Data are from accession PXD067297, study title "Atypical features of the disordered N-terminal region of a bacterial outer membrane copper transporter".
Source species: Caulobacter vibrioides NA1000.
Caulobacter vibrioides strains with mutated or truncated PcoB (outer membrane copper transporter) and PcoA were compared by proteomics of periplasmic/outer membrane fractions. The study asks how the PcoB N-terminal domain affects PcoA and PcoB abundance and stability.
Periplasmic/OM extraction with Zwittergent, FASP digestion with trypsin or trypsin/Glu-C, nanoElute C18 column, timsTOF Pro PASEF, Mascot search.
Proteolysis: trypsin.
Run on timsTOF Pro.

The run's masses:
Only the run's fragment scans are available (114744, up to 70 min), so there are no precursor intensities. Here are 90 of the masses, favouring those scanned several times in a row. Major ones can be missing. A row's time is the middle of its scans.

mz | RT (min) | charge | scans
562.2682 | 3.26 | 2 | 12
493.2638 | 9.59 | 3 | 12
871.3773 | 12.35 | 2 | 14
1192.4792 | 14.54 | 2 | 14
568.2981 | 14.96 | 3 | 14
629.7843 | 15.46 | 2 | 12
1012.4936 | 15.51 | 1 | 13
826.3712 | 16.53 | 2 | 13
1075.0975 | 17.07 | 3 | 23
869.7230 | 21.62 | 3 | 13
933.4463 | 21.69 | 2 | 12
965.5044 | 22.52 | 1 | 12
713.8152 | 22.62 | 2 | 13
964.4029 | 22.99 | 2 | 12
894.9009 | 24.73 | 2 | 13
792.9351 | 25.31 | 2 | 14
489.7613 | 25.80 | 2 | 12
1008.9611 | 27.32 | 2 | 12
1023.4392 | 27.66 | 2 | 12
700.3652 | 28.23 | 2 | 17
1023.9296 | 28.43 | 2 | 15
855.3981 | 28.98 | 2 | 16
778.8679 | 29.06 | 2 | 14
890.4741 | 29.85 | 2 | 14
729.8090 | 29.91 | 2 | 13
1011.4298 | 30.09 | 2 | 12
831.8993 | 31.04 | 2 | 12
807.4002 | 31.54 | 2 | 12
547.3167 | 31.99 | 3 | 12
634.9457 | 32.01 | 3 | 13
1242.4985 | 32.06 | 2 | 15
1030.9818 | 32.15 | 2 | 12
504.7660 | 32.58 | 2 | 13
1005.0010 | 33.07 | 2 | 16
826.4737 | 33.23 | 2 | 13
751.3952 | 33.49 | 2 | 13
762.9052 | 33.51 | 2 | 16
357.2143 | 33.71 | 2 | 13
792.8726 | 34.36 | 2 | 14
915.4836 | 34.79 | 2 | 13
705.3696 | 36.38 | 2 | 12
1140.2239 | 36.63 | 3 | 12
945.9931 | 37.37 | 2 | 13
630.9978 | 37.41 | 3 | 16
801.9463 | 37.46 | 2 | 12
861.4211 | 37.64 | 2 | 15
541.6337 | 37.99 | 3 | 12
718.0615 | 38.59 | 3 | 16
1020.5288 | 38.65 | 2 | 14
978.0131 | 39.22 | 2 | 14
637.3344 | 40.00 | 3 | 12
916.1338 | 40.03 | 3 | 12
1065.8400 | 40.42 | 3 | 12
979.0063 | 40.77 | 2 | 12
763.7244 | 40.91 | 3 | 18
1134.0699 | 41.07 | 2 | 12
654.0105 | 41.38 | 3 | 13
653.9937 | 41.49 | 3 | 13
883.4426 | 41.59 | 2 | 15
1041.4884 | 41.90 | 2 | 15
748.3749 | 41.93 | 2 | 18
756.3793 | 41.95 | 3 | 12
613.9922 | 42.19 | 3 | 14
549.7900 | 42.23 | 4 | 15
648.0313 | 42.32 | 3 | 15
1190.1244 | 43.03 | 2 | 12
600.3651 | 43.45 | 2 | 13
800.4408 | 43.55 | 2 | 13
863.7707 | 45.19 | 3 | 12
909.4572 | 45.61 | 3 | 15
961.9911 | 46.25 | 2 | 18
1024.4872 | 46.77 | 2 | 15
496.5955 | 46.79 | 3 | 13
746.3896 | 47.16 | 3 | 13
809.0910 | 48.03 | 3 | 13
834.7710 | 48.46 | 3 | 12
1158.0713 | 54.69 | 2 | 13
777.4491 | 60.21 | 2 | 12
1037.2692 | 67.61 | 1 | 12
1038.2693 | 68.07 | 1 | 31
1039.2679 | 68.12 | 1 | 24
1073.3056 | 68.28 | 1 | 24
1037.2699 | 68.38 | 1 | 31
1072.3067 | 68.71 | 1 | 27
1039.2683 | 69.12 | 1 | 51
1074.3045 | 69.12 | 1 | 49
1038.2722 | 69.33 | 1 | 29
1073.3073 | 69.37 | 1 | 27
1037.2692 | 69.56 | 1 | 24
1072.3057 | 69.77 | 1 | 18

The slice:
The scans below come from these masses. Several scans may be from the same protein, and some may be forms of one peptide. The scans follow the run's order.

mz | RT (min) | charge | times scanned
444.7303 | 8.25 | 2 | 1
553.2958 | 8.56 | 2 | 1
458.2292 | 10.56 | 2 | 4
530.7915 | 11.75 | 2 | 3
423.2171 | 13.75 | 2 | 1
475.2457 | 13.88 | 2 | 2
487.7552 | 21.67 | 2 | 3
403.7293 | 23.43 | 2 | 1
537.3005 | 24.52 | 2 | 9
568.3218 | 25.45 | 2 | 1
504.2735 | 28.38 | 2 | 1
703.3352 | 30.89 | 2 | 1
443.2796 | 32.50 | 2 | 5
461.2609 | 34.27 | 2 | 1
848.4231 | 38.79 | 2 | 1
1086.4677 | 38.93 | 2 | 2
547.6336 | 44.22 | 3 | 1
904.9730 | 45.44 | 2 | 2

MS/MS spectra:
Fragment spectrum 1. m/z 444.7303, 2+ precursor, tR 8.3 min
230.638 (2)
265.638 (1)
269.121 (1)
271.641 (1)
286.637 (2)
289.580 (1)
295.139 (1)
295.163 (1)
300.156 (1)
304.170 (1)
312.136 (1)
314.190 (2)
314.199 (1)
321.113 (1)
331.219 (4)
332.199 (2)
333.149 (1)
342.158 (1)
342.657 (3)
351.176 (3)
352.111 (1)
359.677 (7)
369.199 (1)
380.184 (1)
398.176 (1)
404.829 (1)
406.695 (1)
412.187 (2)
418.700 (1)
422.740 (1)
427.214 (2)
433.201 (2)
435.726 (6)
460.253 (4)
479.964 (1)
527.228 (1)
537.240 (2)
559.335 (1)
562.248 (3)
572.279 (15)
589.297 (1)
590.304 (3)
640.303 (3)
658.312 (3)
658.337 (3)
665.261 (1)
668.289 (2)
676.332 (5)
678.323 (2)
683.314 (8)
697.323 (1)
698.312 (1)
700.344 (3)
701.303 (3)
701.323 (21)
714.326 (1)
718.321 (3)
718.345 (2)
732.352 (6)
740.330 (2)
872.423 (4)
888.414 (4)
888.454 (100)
Peptide candidates:
1. GLEEERR (prob. 75%)
2. something else (prob. 25%)
Source protein: DNA 3'-5' helicase (uvrD, A0A0H3C7U0), if the peptide is right
Peak identities: b3 (300.156), y2-NH3 (314.190), y2 (331.219), y5²⁺ (359.677), precursor-H2O²⁺ (435.726), y4-NH3 (572.279), y5-NH3 (701.323), y5 (718.345), precursor (888.454)

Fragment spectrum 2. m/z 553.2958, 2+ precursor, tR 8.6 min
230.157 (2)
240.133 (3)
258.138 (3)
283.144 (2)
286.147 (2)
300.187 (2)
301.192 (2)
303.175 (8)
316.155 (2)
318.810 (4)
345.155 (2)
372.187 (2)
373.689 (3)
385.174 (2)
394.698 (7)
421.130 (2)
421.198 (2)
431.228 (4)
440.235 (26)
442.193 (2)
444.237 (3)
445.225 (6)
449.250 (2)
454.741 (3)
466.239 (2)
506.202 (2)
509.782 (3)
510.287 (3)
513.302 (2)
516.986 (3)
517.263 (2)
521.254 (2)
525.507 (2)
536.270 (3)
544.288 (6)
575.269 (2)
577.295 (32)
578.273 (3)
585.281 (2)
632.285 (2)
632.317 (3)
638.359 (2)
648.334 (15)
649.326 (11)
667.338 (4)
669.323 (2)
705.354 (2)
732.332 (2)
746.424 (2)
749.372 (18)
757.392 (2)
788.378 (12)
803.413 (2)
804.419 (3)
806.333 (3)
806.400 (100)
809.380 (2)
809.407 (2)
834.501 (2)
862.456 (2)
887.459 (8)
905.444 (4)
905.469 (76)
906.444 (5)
Peptide candidates:
1. SLVGTAHHQR (prob. 99%)
Source protein: DNA 3'-5' helicase (uvrD, A0A0H3C7U0)
Peak identities: y2-NH3 (286.147), b3 (300.187), y2 (303.175), y5-NH3²⁺ (316.155), y7-H2O²⁺ (394.698), y3 (440.235), y8-H2O²⁺ (444.237), b9²⁺ (466.239), y9²⁺ (509.782), y9²⁺ 13C (510.287), precursor-H2O²⁺ (544.288), y4 (577.295), y5 (648.334), y6 (749.372), y7-H2O (788.378), b8 (803.413), y7 (806.400), y8-H2O (887.459), y8 (905.469)

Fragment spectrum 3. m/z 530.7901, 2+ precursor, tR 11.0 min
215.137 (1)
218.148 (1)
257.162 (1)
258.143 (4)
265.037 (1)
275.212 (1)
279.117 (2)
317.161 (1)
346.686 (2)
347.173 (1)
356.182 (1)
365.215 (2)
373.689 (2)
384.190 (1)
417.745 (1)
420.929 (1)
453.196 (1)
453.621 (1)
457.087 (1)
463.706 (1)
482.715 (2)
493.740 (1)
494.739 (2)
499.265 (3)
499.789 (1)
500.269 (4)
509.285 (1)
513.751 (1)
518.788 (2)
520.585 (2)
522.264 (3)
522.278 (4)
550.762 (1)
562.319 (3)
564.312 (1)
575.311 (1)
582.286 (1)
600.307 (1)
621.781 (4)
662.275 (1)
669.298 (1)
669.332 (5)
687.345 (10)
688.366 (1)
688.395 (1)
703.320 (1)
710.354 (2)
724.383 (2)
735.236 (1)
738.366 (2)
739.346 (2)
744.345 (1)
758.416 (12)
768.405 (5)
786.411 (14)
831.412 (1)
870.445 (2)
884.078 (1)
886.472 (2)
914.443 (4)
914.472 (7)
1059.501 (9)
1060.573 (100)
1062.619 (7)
Peptide candidates:
1. RGIGDTSVQK (prob. 99%)
Source protein: DNA 3'-5' helicase (uvrD, A0A0H3C7U0)
Peak identities: y2-H2O (257.162), y2-NH3 (258.143), b5 (499.265), precursor-NH3²⁺ (522.278), y5 (562.319), b6 (600.307), b7-H2O (669.332), b7 (687.345), a8 (758.416), b8-H2O (768.405), b8 (786.411), y9-H2O (886.472), b9 (914.472), precursor (1060.573)

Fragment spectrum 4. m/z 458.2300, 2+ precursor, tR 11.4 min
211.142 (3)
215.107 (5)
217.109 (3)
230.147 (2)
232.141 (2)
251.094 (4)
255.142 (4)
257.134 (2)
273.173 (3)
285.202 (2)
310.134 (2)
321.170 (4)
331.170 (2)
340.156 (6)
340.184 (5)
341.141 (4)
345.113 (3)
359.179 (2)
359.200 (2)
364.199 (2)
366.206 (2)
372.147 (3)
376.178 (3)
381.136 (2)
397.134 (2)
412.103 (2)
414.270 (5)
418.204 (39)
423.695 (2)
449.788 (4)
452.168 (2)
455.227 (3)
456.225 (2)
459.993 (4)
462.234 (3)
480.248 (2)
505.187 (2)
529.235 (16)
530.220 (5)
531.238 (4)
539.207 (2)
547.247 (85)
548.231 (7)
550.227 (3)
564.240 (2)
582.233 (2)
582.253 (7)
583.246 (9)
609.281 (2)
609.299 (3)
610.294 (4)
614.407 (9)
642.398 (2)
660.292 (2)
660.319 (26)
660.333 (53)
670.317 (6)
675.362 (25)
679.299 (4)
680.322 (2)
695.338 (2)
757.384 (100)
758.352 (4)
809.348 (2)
Peptide candidates:
1. SAPIEGEGR (prob. 99%)
Source protein: DNA 3'-5' helicase (uvrD, A0A0H3C7U0)
Peak identities: int. PI (211.142), y2 (232.141), int. PIE (340.184), y4 (418.204), b5-H2O (480.248), y5-H2O (529.235), y5-NH3 (530.220), y5 (547.247), y6 (660.333), y7 (757.384)

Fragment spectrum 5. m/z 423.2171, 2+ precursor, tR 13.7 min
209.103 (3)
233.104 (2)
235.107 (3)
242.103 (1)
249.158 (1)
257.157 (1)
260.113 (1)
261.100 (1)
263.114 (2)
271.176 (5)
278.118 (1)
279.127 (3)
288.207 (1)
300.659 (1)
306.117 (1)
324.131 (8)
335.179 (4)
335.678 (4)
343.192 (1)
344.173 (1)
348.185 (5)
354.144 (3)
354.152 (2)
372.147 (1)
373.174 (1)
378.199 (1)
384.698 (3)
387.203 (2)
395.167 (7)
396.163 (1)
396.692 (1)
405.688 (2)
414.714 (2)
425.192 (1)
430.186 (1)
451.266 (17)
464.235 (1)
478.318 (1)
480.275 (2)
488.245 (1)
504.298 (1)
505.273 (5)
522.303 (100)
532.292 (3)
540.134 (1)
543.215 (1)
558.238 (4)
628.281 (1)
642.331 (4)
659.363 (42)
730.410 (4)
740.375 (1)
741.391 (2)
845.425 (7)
Peptide candidates:
1. DAHAYLR (prob. 99%)
Source protein: DNA 3'-5' helicase (uvrD, A0A0H3C7U0)
Peak identities: int. AH (209.103), int. AY (235.107), y2-NH3 (271.176), y2 (288.207), b3-H2O (306.117), b3 (324.131), b4 (395.167), y3 (451.266), y4-NH3 (505.273), y4 (522.303), b5 (558.238), y5-NH3 (642.331), y5 (659.363), y6 (730.410), precursor (845.425)

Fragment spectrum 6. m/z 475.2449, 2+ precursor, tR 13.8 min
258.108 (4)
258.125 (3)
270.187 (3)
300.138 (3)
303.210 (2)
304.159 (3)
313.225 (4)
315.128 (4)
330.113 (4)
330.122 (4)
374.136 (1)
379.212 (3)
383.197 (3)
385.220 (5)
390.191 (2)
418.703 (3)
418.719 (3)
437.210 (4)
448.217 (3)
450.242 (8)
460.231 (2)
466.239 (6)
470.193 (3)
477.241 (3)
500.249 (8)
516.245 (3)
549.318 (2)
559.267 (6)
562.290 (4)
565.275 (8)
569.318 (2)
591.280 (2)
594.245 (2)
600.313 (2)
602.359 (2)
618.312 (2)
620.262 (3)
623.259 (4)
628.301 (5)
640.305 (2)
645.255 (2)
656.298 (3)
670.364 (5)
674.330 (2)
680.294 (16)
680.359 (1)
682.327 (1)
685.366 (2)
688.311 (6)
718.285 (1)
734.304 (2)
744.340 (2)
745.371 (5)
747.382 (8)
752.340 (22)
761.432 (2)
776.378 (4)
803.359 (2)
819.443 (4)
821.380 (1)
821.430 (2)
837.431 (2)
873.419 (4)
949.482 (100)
Peptide candidates:
1. LRDDAGFR (prob. 99%)
Source protein: RNA polymerase sigma factor (CCNA_01718, A0A0H3C8T2)
Peak identities: y3 (379.212), b3 (385.220), y7²⁺ (418.703), y4 (450.242), precursor-H2O²⁺ (466.239), b4 (500.249), y5 (565.275), a6 (600.313), b6 (628.301), y6 (680.294), precursor (949.482)

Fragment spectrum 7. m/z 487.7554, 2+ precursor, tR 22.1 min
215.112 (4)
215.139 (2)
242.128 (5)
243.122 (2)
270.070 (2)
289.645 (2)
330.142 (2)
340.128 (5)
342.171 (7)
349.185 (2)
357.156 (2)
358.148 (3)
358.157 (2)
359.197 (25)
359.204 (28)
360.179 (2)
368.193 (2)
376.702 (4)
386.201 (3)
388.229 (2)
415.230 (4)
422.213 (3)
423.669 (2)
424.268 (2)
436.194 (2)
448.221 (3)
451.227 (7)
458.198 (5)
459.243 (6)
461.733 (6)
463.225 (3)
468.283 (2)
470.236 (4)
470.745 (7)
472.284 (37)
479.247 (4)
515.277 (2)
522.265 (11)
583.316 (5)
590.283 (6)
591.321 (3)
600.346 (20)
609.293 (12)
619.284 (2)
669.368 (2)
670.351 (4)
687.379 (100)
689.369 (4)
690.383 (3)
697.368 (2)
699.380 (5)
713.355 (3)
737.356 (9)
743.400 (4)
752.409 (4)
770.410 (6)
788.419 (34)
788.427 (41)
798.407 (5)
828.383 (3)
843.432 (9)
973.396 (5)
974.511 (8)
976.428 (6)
Peptide candidates:
1. WTSQLPSR (prob. 99%)
Source protein: DNA 3'-5' helicase (uvrD, A0A0H3C7U0)
Peak identities: b3-H2O (357.156), y3 (359.204), y7-NH3²⁺ (386.201), y4 (472.284), precursor-NH3²⁺ (479.247), y5-NH3 (583.316), y5 (600.346), y6-H2O (669.368), y6-NH3 (670.351), y6 (687.379), b6 (713.355), y7-H2O (770.410), y7 (788.427), precursor (974.511)

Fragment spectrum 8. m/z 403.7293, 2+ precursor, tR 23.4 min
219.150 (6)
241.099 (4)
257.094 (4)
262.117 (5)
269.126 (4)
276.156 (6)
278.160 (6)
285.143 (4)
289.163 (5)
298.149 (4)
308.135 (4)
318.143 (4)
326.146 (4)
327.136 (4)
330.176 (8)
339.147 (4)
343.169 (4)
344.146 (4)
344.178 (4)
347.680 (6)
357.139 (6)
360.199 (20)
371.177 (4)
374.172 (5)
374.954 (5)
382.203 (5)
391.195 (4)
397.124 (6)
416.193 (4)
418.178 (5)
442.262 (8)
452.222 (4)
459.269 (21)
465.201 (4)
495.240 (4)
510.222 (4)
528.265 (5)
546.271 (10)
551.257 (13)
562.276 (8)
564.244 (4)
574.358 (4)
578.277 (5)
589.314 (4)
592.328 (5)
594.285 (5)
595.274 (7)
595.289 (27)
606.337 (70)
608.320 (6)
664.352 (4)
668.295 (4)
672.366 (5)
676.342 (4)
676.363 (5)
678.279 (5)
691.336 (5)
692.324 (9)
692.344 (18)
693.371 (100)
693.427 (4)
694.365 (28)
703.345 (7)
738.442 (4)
Peptide candidates:
1. ISFVANR (prob. 99%)
Source protein: DNA 3'-5' helicase (uvrD, A0A0H3C7U0)
Peak identities: y2 (289.163), y3 (360.199), y4 (459.269), y5-NH3 (589.314), y5 (606.337), y6-NH3 (676.342), y6 (693.371)

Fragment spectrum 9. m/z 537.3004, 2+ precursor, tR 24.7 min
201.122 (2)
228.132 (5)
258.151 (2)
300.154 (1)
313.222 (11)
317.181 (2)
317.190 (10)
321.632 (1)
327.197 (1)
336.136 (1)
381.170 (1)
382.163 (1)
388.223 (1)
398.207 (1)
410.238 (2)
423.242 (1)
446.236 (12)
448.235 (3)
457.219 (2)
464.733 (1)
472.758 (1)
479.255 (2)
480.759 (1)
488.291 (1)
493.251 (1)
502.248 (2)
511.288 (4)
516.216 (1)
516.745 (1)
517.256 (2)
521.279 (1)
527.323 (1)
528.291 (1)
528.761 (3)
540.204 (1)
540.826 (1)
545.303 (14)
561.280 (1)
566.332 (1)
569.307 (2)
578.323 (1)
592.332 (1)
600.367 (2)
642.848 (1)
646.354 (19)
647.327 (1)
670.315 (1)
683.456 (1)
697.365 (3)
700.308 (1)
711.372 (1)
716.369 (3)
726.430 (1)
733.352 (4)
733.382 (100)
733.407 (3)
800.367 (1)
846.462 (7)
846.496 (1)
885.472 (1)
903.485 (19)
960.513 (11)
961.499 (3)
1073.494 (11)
Peptide candidates:
1. LGGISTVEAAR (prob. 99%)
Source protein: DNA 3'-5' helicase (uvrD, A0A0H3C7U0)
Peak identities: int. IS (201.122), b3 (228.132), int. VEA (300.154), y3 (317.190), b5-H2O (410.238), y4 (446.236), y10²⁺ (480.759), b6-H2O (511.288), precursor-H2O²⁺ (528.291), y5 (545.303), y6 (646.354), y7-NH3 (716.369), y7 (733.382), y8 (846.462), y9-H2O (885.472), y9 (903.485), y10 (960.513)

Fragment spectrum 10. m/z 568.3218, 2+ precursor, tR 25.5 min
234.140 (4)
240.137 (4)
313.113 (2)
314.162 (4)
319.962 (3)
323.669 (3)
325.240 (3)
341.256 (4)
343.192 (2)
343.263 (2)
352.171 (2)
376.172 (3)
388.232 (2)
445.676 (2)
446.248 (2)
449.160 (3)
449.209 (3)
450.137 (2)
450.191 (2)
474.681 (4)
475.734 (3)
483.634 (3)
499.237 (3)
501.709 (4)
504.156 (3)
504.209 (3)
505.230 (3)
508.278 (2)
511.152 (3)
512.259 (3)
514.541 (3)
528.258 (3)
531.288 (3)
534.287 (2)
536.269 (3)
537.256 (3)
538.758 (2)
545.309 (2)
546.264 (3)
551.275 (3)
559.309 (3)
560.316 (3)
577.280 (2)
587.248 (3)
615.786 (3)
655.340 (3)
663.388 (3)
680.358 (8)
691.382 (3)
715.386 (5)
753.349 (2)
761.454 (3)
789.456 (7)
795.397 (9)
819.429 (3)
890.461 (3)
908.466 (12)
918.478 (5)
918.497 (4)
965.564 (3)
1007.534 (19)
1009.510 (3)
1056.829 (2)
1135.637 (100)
Peptide candidates:
1. KVIDSFVEKA (prob. 99%)
Source protein: DNA 3'-5' helicase (uvrD, A0A0H3C7U0)
Peak identities: b3 (341.256), precursor-H2O²⁺ (559.309), y6 (680.358), a7 (761.454), b7 (789.456), y7 (795.397), y8-H2O (890.461), y8 (908.466), b8 (918.497), y9 (1007.534), precursor (1135.637)

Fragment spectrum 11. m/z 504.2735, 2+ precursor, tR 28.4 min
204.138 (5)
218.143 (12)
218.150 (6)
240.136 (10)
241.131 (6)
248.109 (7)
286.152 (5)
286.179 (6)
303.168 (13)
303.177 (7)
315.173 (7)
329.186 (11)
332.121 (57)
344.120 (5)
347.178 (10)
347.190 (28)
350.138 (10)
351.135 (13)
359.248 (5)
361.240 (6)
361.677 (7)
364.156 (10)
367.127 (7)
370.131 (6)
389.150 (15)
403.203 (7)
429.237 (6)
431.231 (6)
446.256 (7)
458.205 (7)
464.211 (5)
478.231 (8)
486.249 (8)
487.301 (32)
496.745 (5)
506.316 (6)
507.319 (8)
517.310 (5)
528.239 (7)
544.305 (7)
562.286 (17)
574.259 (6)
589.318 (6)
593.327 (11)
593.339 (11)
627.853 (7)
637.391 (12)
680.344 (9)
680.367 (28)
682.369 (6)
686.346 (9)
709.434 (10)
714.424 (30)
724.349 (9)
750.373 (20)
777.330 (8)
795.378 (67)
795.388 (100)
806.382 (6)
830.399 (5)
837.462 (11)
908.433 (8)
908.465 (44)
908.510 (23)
Relative to scan 10, this peptide measures about 128.10 Da lighter. The peaks in common include that scan's y6, y7 and y8.
Peptide candidates:
1. VIDSFVEKA (prob. 99%)
Source protein: DNA 3'-5' helicase (uvrD, A0A0H3C7U0)
Peak identities: y2 (218.150), y3-H2O (329.186), y3 (347.190), y4-NH3 (429.237), y4 (446.256), b5 (562.286), y5 (593.327), y6 (680.367), y7 (795.388), y8 (908.465)

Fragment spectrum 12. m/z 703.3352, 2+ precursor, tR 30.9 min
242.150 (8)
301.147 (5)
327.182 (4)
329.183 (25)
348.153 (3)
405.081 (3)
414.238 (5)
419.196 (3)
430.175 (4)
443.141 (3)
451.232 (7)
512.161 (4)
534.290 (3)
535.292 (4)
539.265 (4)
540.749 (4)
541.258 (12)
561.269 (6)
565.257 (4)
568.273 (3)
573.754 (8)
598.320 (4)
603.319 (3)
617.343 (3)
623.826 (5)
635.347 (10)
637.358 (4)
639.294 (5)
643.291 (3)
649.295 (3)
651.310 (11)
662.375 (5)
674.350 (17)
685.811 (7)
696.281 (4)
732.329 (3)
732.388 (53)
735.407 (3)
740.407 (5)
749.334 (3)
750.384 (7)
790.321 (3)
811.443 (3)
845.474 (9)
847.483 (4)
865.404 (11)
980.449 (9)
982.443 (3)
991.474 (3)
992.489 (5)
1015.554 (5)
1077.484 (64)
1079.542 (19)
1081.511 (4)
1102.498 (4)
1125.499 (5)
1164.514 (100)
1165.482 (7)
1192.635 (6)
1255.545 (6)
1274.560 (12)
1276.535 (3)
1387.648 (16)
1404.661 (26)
Peptide candidates:
1. IQSPDDDLAFER (prob. 99%)
Source protein: DNA 3'-5' helicase (uvrD, A0A0H3C7U0)
Peak identities: b2 (242.150), b3 (329.183), int. AFE (348.153), int. PDDD (443.141), y3 (451.232), b5 (541.258), y10-H2O²⁺ (573.754), y5-H2O (617.343), y5 (635.347), y6 (750.384), y7 (865.404), y8 (980.449), y9 (1077.484), b10 (1102.498), y10 (1164.514), y11-H2O (1274.560)

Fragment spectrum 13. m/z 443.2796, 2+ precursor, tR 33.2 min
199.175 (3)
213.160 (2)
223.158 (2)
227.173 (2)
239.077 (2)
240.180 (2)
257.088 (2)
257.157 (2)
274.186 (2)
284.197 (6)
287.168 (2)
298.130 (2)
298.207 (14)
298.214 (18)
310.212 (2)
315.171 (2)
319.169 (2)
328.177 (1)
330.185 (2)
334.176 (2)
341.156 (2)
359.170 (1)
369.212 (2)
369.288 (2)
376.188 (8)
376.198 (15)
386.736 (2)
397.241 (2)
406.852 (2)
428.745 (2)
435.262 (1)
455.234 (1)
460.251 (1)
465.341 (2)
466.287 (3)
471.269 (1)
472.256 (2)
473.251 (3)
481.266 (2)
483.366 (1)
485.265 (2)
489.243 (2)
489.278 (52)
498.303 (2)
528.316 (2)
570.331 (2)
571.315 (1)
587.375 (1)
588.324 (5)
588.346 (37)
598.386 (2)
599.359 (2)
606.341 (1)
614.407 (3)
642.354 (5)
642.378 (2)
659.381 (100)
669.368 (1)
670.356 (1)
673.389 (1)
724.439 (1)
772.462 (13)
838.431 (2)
Peptide candidates:
1. LLAVLGGSR (prob. 99%)
Source protein: RNA polymerase sigma factor (CCNA_01718, A0A0H3C8T2)
Peak identities: int. VL (213.160), b2 (227.173), int. LAV (284.197), b3 (298.214), y3 (319.169), y4-NH3 (359.170), y4 (376.198), y8²⁺ (386.736), y5-H2O (471.269), y5-NH3 (472.256), y5 (489.278), y6-H2O (570.331), y6-NH3 (571.315), y6 (588.346), y7-NH3 (642.354), y7 (659.381), y8 (772.462)

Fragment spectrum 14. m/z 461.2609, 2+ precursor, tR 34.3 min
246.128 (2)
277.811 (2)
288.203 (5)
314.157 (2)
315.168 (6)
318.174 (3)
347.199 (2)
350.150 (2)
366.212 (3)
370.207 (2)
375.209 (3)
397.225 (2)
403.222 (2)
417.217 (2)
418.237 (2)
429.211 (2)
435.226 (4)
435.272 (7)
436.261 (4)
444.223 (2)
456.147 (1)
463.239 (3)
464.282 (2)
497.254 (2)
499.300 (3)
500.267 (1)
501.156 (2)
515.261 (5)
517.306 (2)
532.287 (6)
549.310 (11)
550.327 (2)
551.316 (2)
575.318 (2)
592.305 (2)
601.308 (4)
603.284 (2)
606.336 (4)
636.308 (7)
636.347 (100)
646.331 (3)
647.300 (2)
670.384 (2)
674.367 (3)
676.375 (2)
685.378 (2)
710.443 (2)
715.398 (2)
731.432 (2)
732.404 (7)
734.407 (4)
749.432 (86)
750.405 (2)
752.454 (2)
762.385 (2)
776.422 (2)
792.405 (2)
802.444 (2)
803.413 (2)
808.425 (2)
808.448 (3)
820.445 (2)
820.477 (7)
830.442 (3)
Peptide candidates:
1. TALSNFIR (prob. 99%)
Source protein: DNA 3'-5' helicase (uvrD, A0A0H3C7U0)
Peak identities: y2 (288.203), int. LSN (315.168), y6-H2O²⁺ (366.212), y3 (435.272), y4-NH3 (532.287), y4 (549.310), y5 (636.347), y6-NH3 (732.404), y6 (749.432)

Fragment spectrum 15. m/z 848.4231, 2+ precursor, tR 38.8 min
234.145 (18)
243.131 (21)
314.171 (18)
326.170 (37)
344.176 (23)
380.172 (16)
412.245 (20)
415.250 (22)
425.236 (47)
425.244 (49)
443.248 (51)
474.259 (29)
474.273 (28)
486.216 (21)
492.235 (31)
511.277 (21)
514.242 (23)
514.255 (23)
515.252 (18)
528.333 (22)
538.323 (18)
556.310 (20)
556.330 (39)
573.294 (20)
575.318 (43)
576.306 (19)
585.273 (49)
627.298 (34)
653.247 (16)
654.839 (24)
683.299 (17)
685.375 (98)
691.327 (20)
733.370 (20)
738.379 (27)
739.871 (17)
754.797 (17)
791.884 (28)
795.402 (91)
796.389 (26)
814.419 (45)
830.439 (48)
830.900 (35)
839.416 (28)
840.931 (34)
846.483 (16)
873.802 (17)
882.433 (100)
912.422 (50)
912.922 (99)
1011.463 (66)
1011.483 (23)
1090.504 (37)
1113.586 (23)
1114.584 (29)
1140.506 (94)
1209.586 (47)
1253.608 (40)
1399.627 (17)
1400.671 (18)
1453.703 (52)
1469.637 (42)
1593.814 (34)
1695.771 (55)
Peptide candidates:
1. LETVLEESGYTDALR (prob. 99%)
Source protein: DNA 3'-5' helicase (uvrD, A0A0H3C7U0)
Peak identities: b2 (243.131), b3-H2O (326.170), b3 (344.176), b4-H2O (425.236), b4 (443.248), y4 (474.273), b5-H2O (538.323), b5 (556.330), y5 (575.318), y11²⁺ (627.298), b6 (685.375), y6 (738.379), y14²⁺ (791.884), y7 (795.402), b7 (814.419), precursor-H2O²⁺ (839.416), y8 (882.433), y9 (1011.483), y10 (1140.506), y11 (1253.608), y13 (1453.703)

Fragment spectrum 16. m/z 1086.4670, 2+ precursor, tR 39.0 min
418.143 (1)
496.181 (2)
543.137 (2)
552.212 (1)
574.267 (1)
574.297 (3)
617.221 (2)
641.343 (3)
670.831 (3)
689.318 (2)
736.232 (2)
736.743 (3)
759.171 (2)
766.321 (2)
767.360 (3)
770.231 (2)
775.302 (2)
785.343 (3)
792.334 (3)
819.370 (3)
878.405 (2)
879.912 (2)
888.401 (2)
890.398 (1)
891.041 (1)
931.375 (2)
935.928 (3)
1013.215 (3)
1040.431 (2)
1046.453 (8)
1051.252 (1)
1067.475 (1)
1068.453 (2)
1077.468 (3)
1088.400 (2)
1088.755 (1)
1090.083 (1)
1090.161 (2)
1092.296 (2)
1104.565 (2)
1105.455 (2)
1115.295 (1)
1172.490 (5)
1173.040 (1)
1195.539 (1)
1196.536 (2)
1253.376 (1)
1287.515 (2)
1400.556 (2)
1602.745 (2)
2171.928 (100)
Peptide candidates:
1. WDDPGTSAFQAGSYDSPGWK (prob. 90%)
Source protein: DNA 3'-5' helicase (uvrD, A0A0H3C7U0)
Peak identities: b4-H2O (496.181), y5 (574.297), y6 (689.318), y17²⁺ (878.405), y18²⁺ (935.928), y10 (1067.475), precursor-H2O²⁺ (1077.468), b10 (1105.455), y11 (1195.539), y11 13C (1196.536), precursor (2171.928)

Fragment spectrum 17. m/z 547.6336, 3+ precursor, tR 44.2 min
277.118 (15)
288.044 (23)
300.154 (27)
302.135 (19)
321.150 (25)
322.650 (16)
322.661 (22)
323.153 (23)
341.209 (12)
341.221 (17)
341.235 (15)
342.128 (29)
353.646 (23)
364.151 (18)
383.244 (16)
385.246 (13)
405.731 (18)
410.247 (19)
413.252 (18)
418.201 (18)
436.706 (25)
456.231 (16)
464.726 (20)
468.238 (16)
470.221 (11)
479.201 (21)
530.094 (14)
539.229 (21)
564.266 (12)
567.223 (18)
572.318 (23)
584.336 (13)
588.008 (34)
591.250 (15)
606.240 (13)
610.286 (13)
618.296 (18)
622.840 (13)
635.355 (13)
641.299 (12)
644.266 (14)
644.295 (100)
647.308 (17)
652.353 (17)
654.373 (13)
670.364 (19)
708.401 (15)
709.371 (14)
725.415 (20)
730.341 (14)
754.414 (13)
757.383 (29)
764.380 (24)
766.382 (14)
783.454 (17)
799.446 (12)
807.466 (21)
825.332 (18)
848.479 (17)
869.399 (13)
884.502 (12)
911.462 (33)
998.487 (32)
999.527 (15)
Peptide candidates:
1. LALETALATLPEDQR (prob. 90%)
Source protein: RNA polymerase sigma factor (CCNA_01718, A0A0H3C8T2)
Peak identities: y5²⁺ (322.650), y3 (418.201), y8-H2O²⁺ (456.231), y5 (644.295), y6 (757.383), b8 (783.454), b9 (884.502)

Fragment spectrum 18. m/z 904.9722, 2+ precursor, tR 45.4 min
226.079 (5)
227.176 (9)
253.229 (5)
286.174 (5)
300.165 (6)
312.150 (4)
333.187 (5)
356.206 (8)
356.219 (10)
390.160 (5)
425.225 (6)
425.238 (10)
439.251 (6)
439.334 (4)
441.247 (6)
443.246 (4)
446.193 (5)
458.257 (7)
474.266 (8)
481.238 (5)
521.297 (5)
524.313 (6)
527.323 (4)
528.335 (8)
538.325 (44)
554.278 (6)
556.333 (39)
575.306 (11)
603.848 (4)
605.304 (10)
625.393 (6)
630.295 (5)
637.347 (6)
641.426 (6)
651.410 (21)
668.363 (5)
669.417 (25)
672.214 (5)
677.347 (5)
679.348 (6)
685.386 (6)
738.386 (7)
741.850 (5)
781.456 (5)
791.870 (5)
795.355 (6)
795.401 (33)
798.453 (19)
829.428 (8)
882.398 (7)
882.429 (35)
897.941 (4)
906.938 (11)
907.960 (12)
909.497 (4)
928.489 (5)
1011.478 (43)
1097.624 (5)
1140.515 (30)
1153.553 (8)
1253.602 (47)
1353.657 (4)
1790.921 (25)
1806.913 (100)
Relative to scan 15, this peptide measures about 113.10 Da heavier. Shared peaks include scan 15's y5, y6, y7, y8, y9, y10, y11 and y14²⁺. Shifted by that mass: that scan's b4 to 556.333 (b5 here), b5 to 669.417 (b6 here).
Peptide candidates:
1. LLETVLEESGYTDALR (prob. 99%)
Source protein: DNA 3'-5' helicase (uvrD, A0A0H3C7U0)
Peak identities: b2 (227.176), b3 (356.219), b4-H2O (439.251), int. LETV (443.246), y4 (474.266), a5 (528.335), b5-H2O (538.325), b5 (556.333), y5 (575.306), a6 (641.426), b6-H2O (651.410), b6 (669.417), y6 (738.386), y14²⁺ (791.870), y7 (795.401), b7 (798.453), y8 (882.429), b8-H2O (909.497), y9 (1011.478), y10 (1140.515), y11 (1253.602)

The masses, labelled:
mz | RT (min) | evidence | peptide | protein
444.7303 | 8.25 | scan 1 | GLEEERR (uncertain) | uvrD, if the peptide is right
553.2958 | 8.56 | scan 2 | SLVGTAHHQR | uvrD
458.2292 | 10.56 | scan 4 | SAPIEGEGR | uvrD
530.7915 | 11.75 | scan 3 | RGIGDTSVQK | uvrD
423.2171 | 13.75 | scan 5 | DAHAYLR | uvrD
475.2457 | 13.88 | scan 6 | LRDDAGFR | RNA polymerase sigma factor (A0A0H3C8T2)
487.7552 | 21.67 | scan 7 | WTSQLPSR | uvrD
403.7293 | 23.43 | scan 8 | ISFVANR | uvrD
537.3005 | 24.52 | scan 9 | LGGISTVEAAR | uvrD
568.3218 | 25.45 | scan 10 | KVIDSFVEKA | uvrD
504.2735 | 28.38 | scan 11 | VIDSFVEKA | uvrD
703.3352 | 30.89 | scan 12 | IQSPDDDLAFER | uvrD
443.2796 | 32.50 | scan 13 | LLAVLGGSR | RNA polymerase sigma factor (A0A0H3C8T2)
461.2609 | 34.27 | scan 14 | TALSNFIR | uvrD
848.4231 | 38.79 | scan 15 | LETVLEESGYTDALR | uvrD
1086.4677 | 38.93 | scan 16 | WDDPGTSAFQAGSYDSPGWK | uvrD
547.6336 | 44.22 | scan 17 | LALETALATLPEDQR | RNA polymerase sigma factor (A0A0H3C8T2)
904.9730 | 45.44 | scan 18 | LLETVLEESGYTDALR | uvrD

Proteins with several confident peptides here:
- Scans 2, 3, 4, 5, 7, 8, 9, 10, 11, 12, 14, 15, 16 and 18: 14 peptides of DNA 3'-5' helicase (uvrD, A0A0H3C7U0). These scans cover residues 426-432, 434-445, 452-461, 468-478, 492-499, 506-531, 640-646, 652-659, 692-711, 741-749 and 796-805 of its 805 residues. Scan 1 may belong here too.
- Scans 6, 13 and 17: 3 peptides of RNA polymerase sigma factor (CCNA_01718, A0A0H3C8T2). These scans cover residues 58-65, 111-125 and 163-171 of its 171 residues.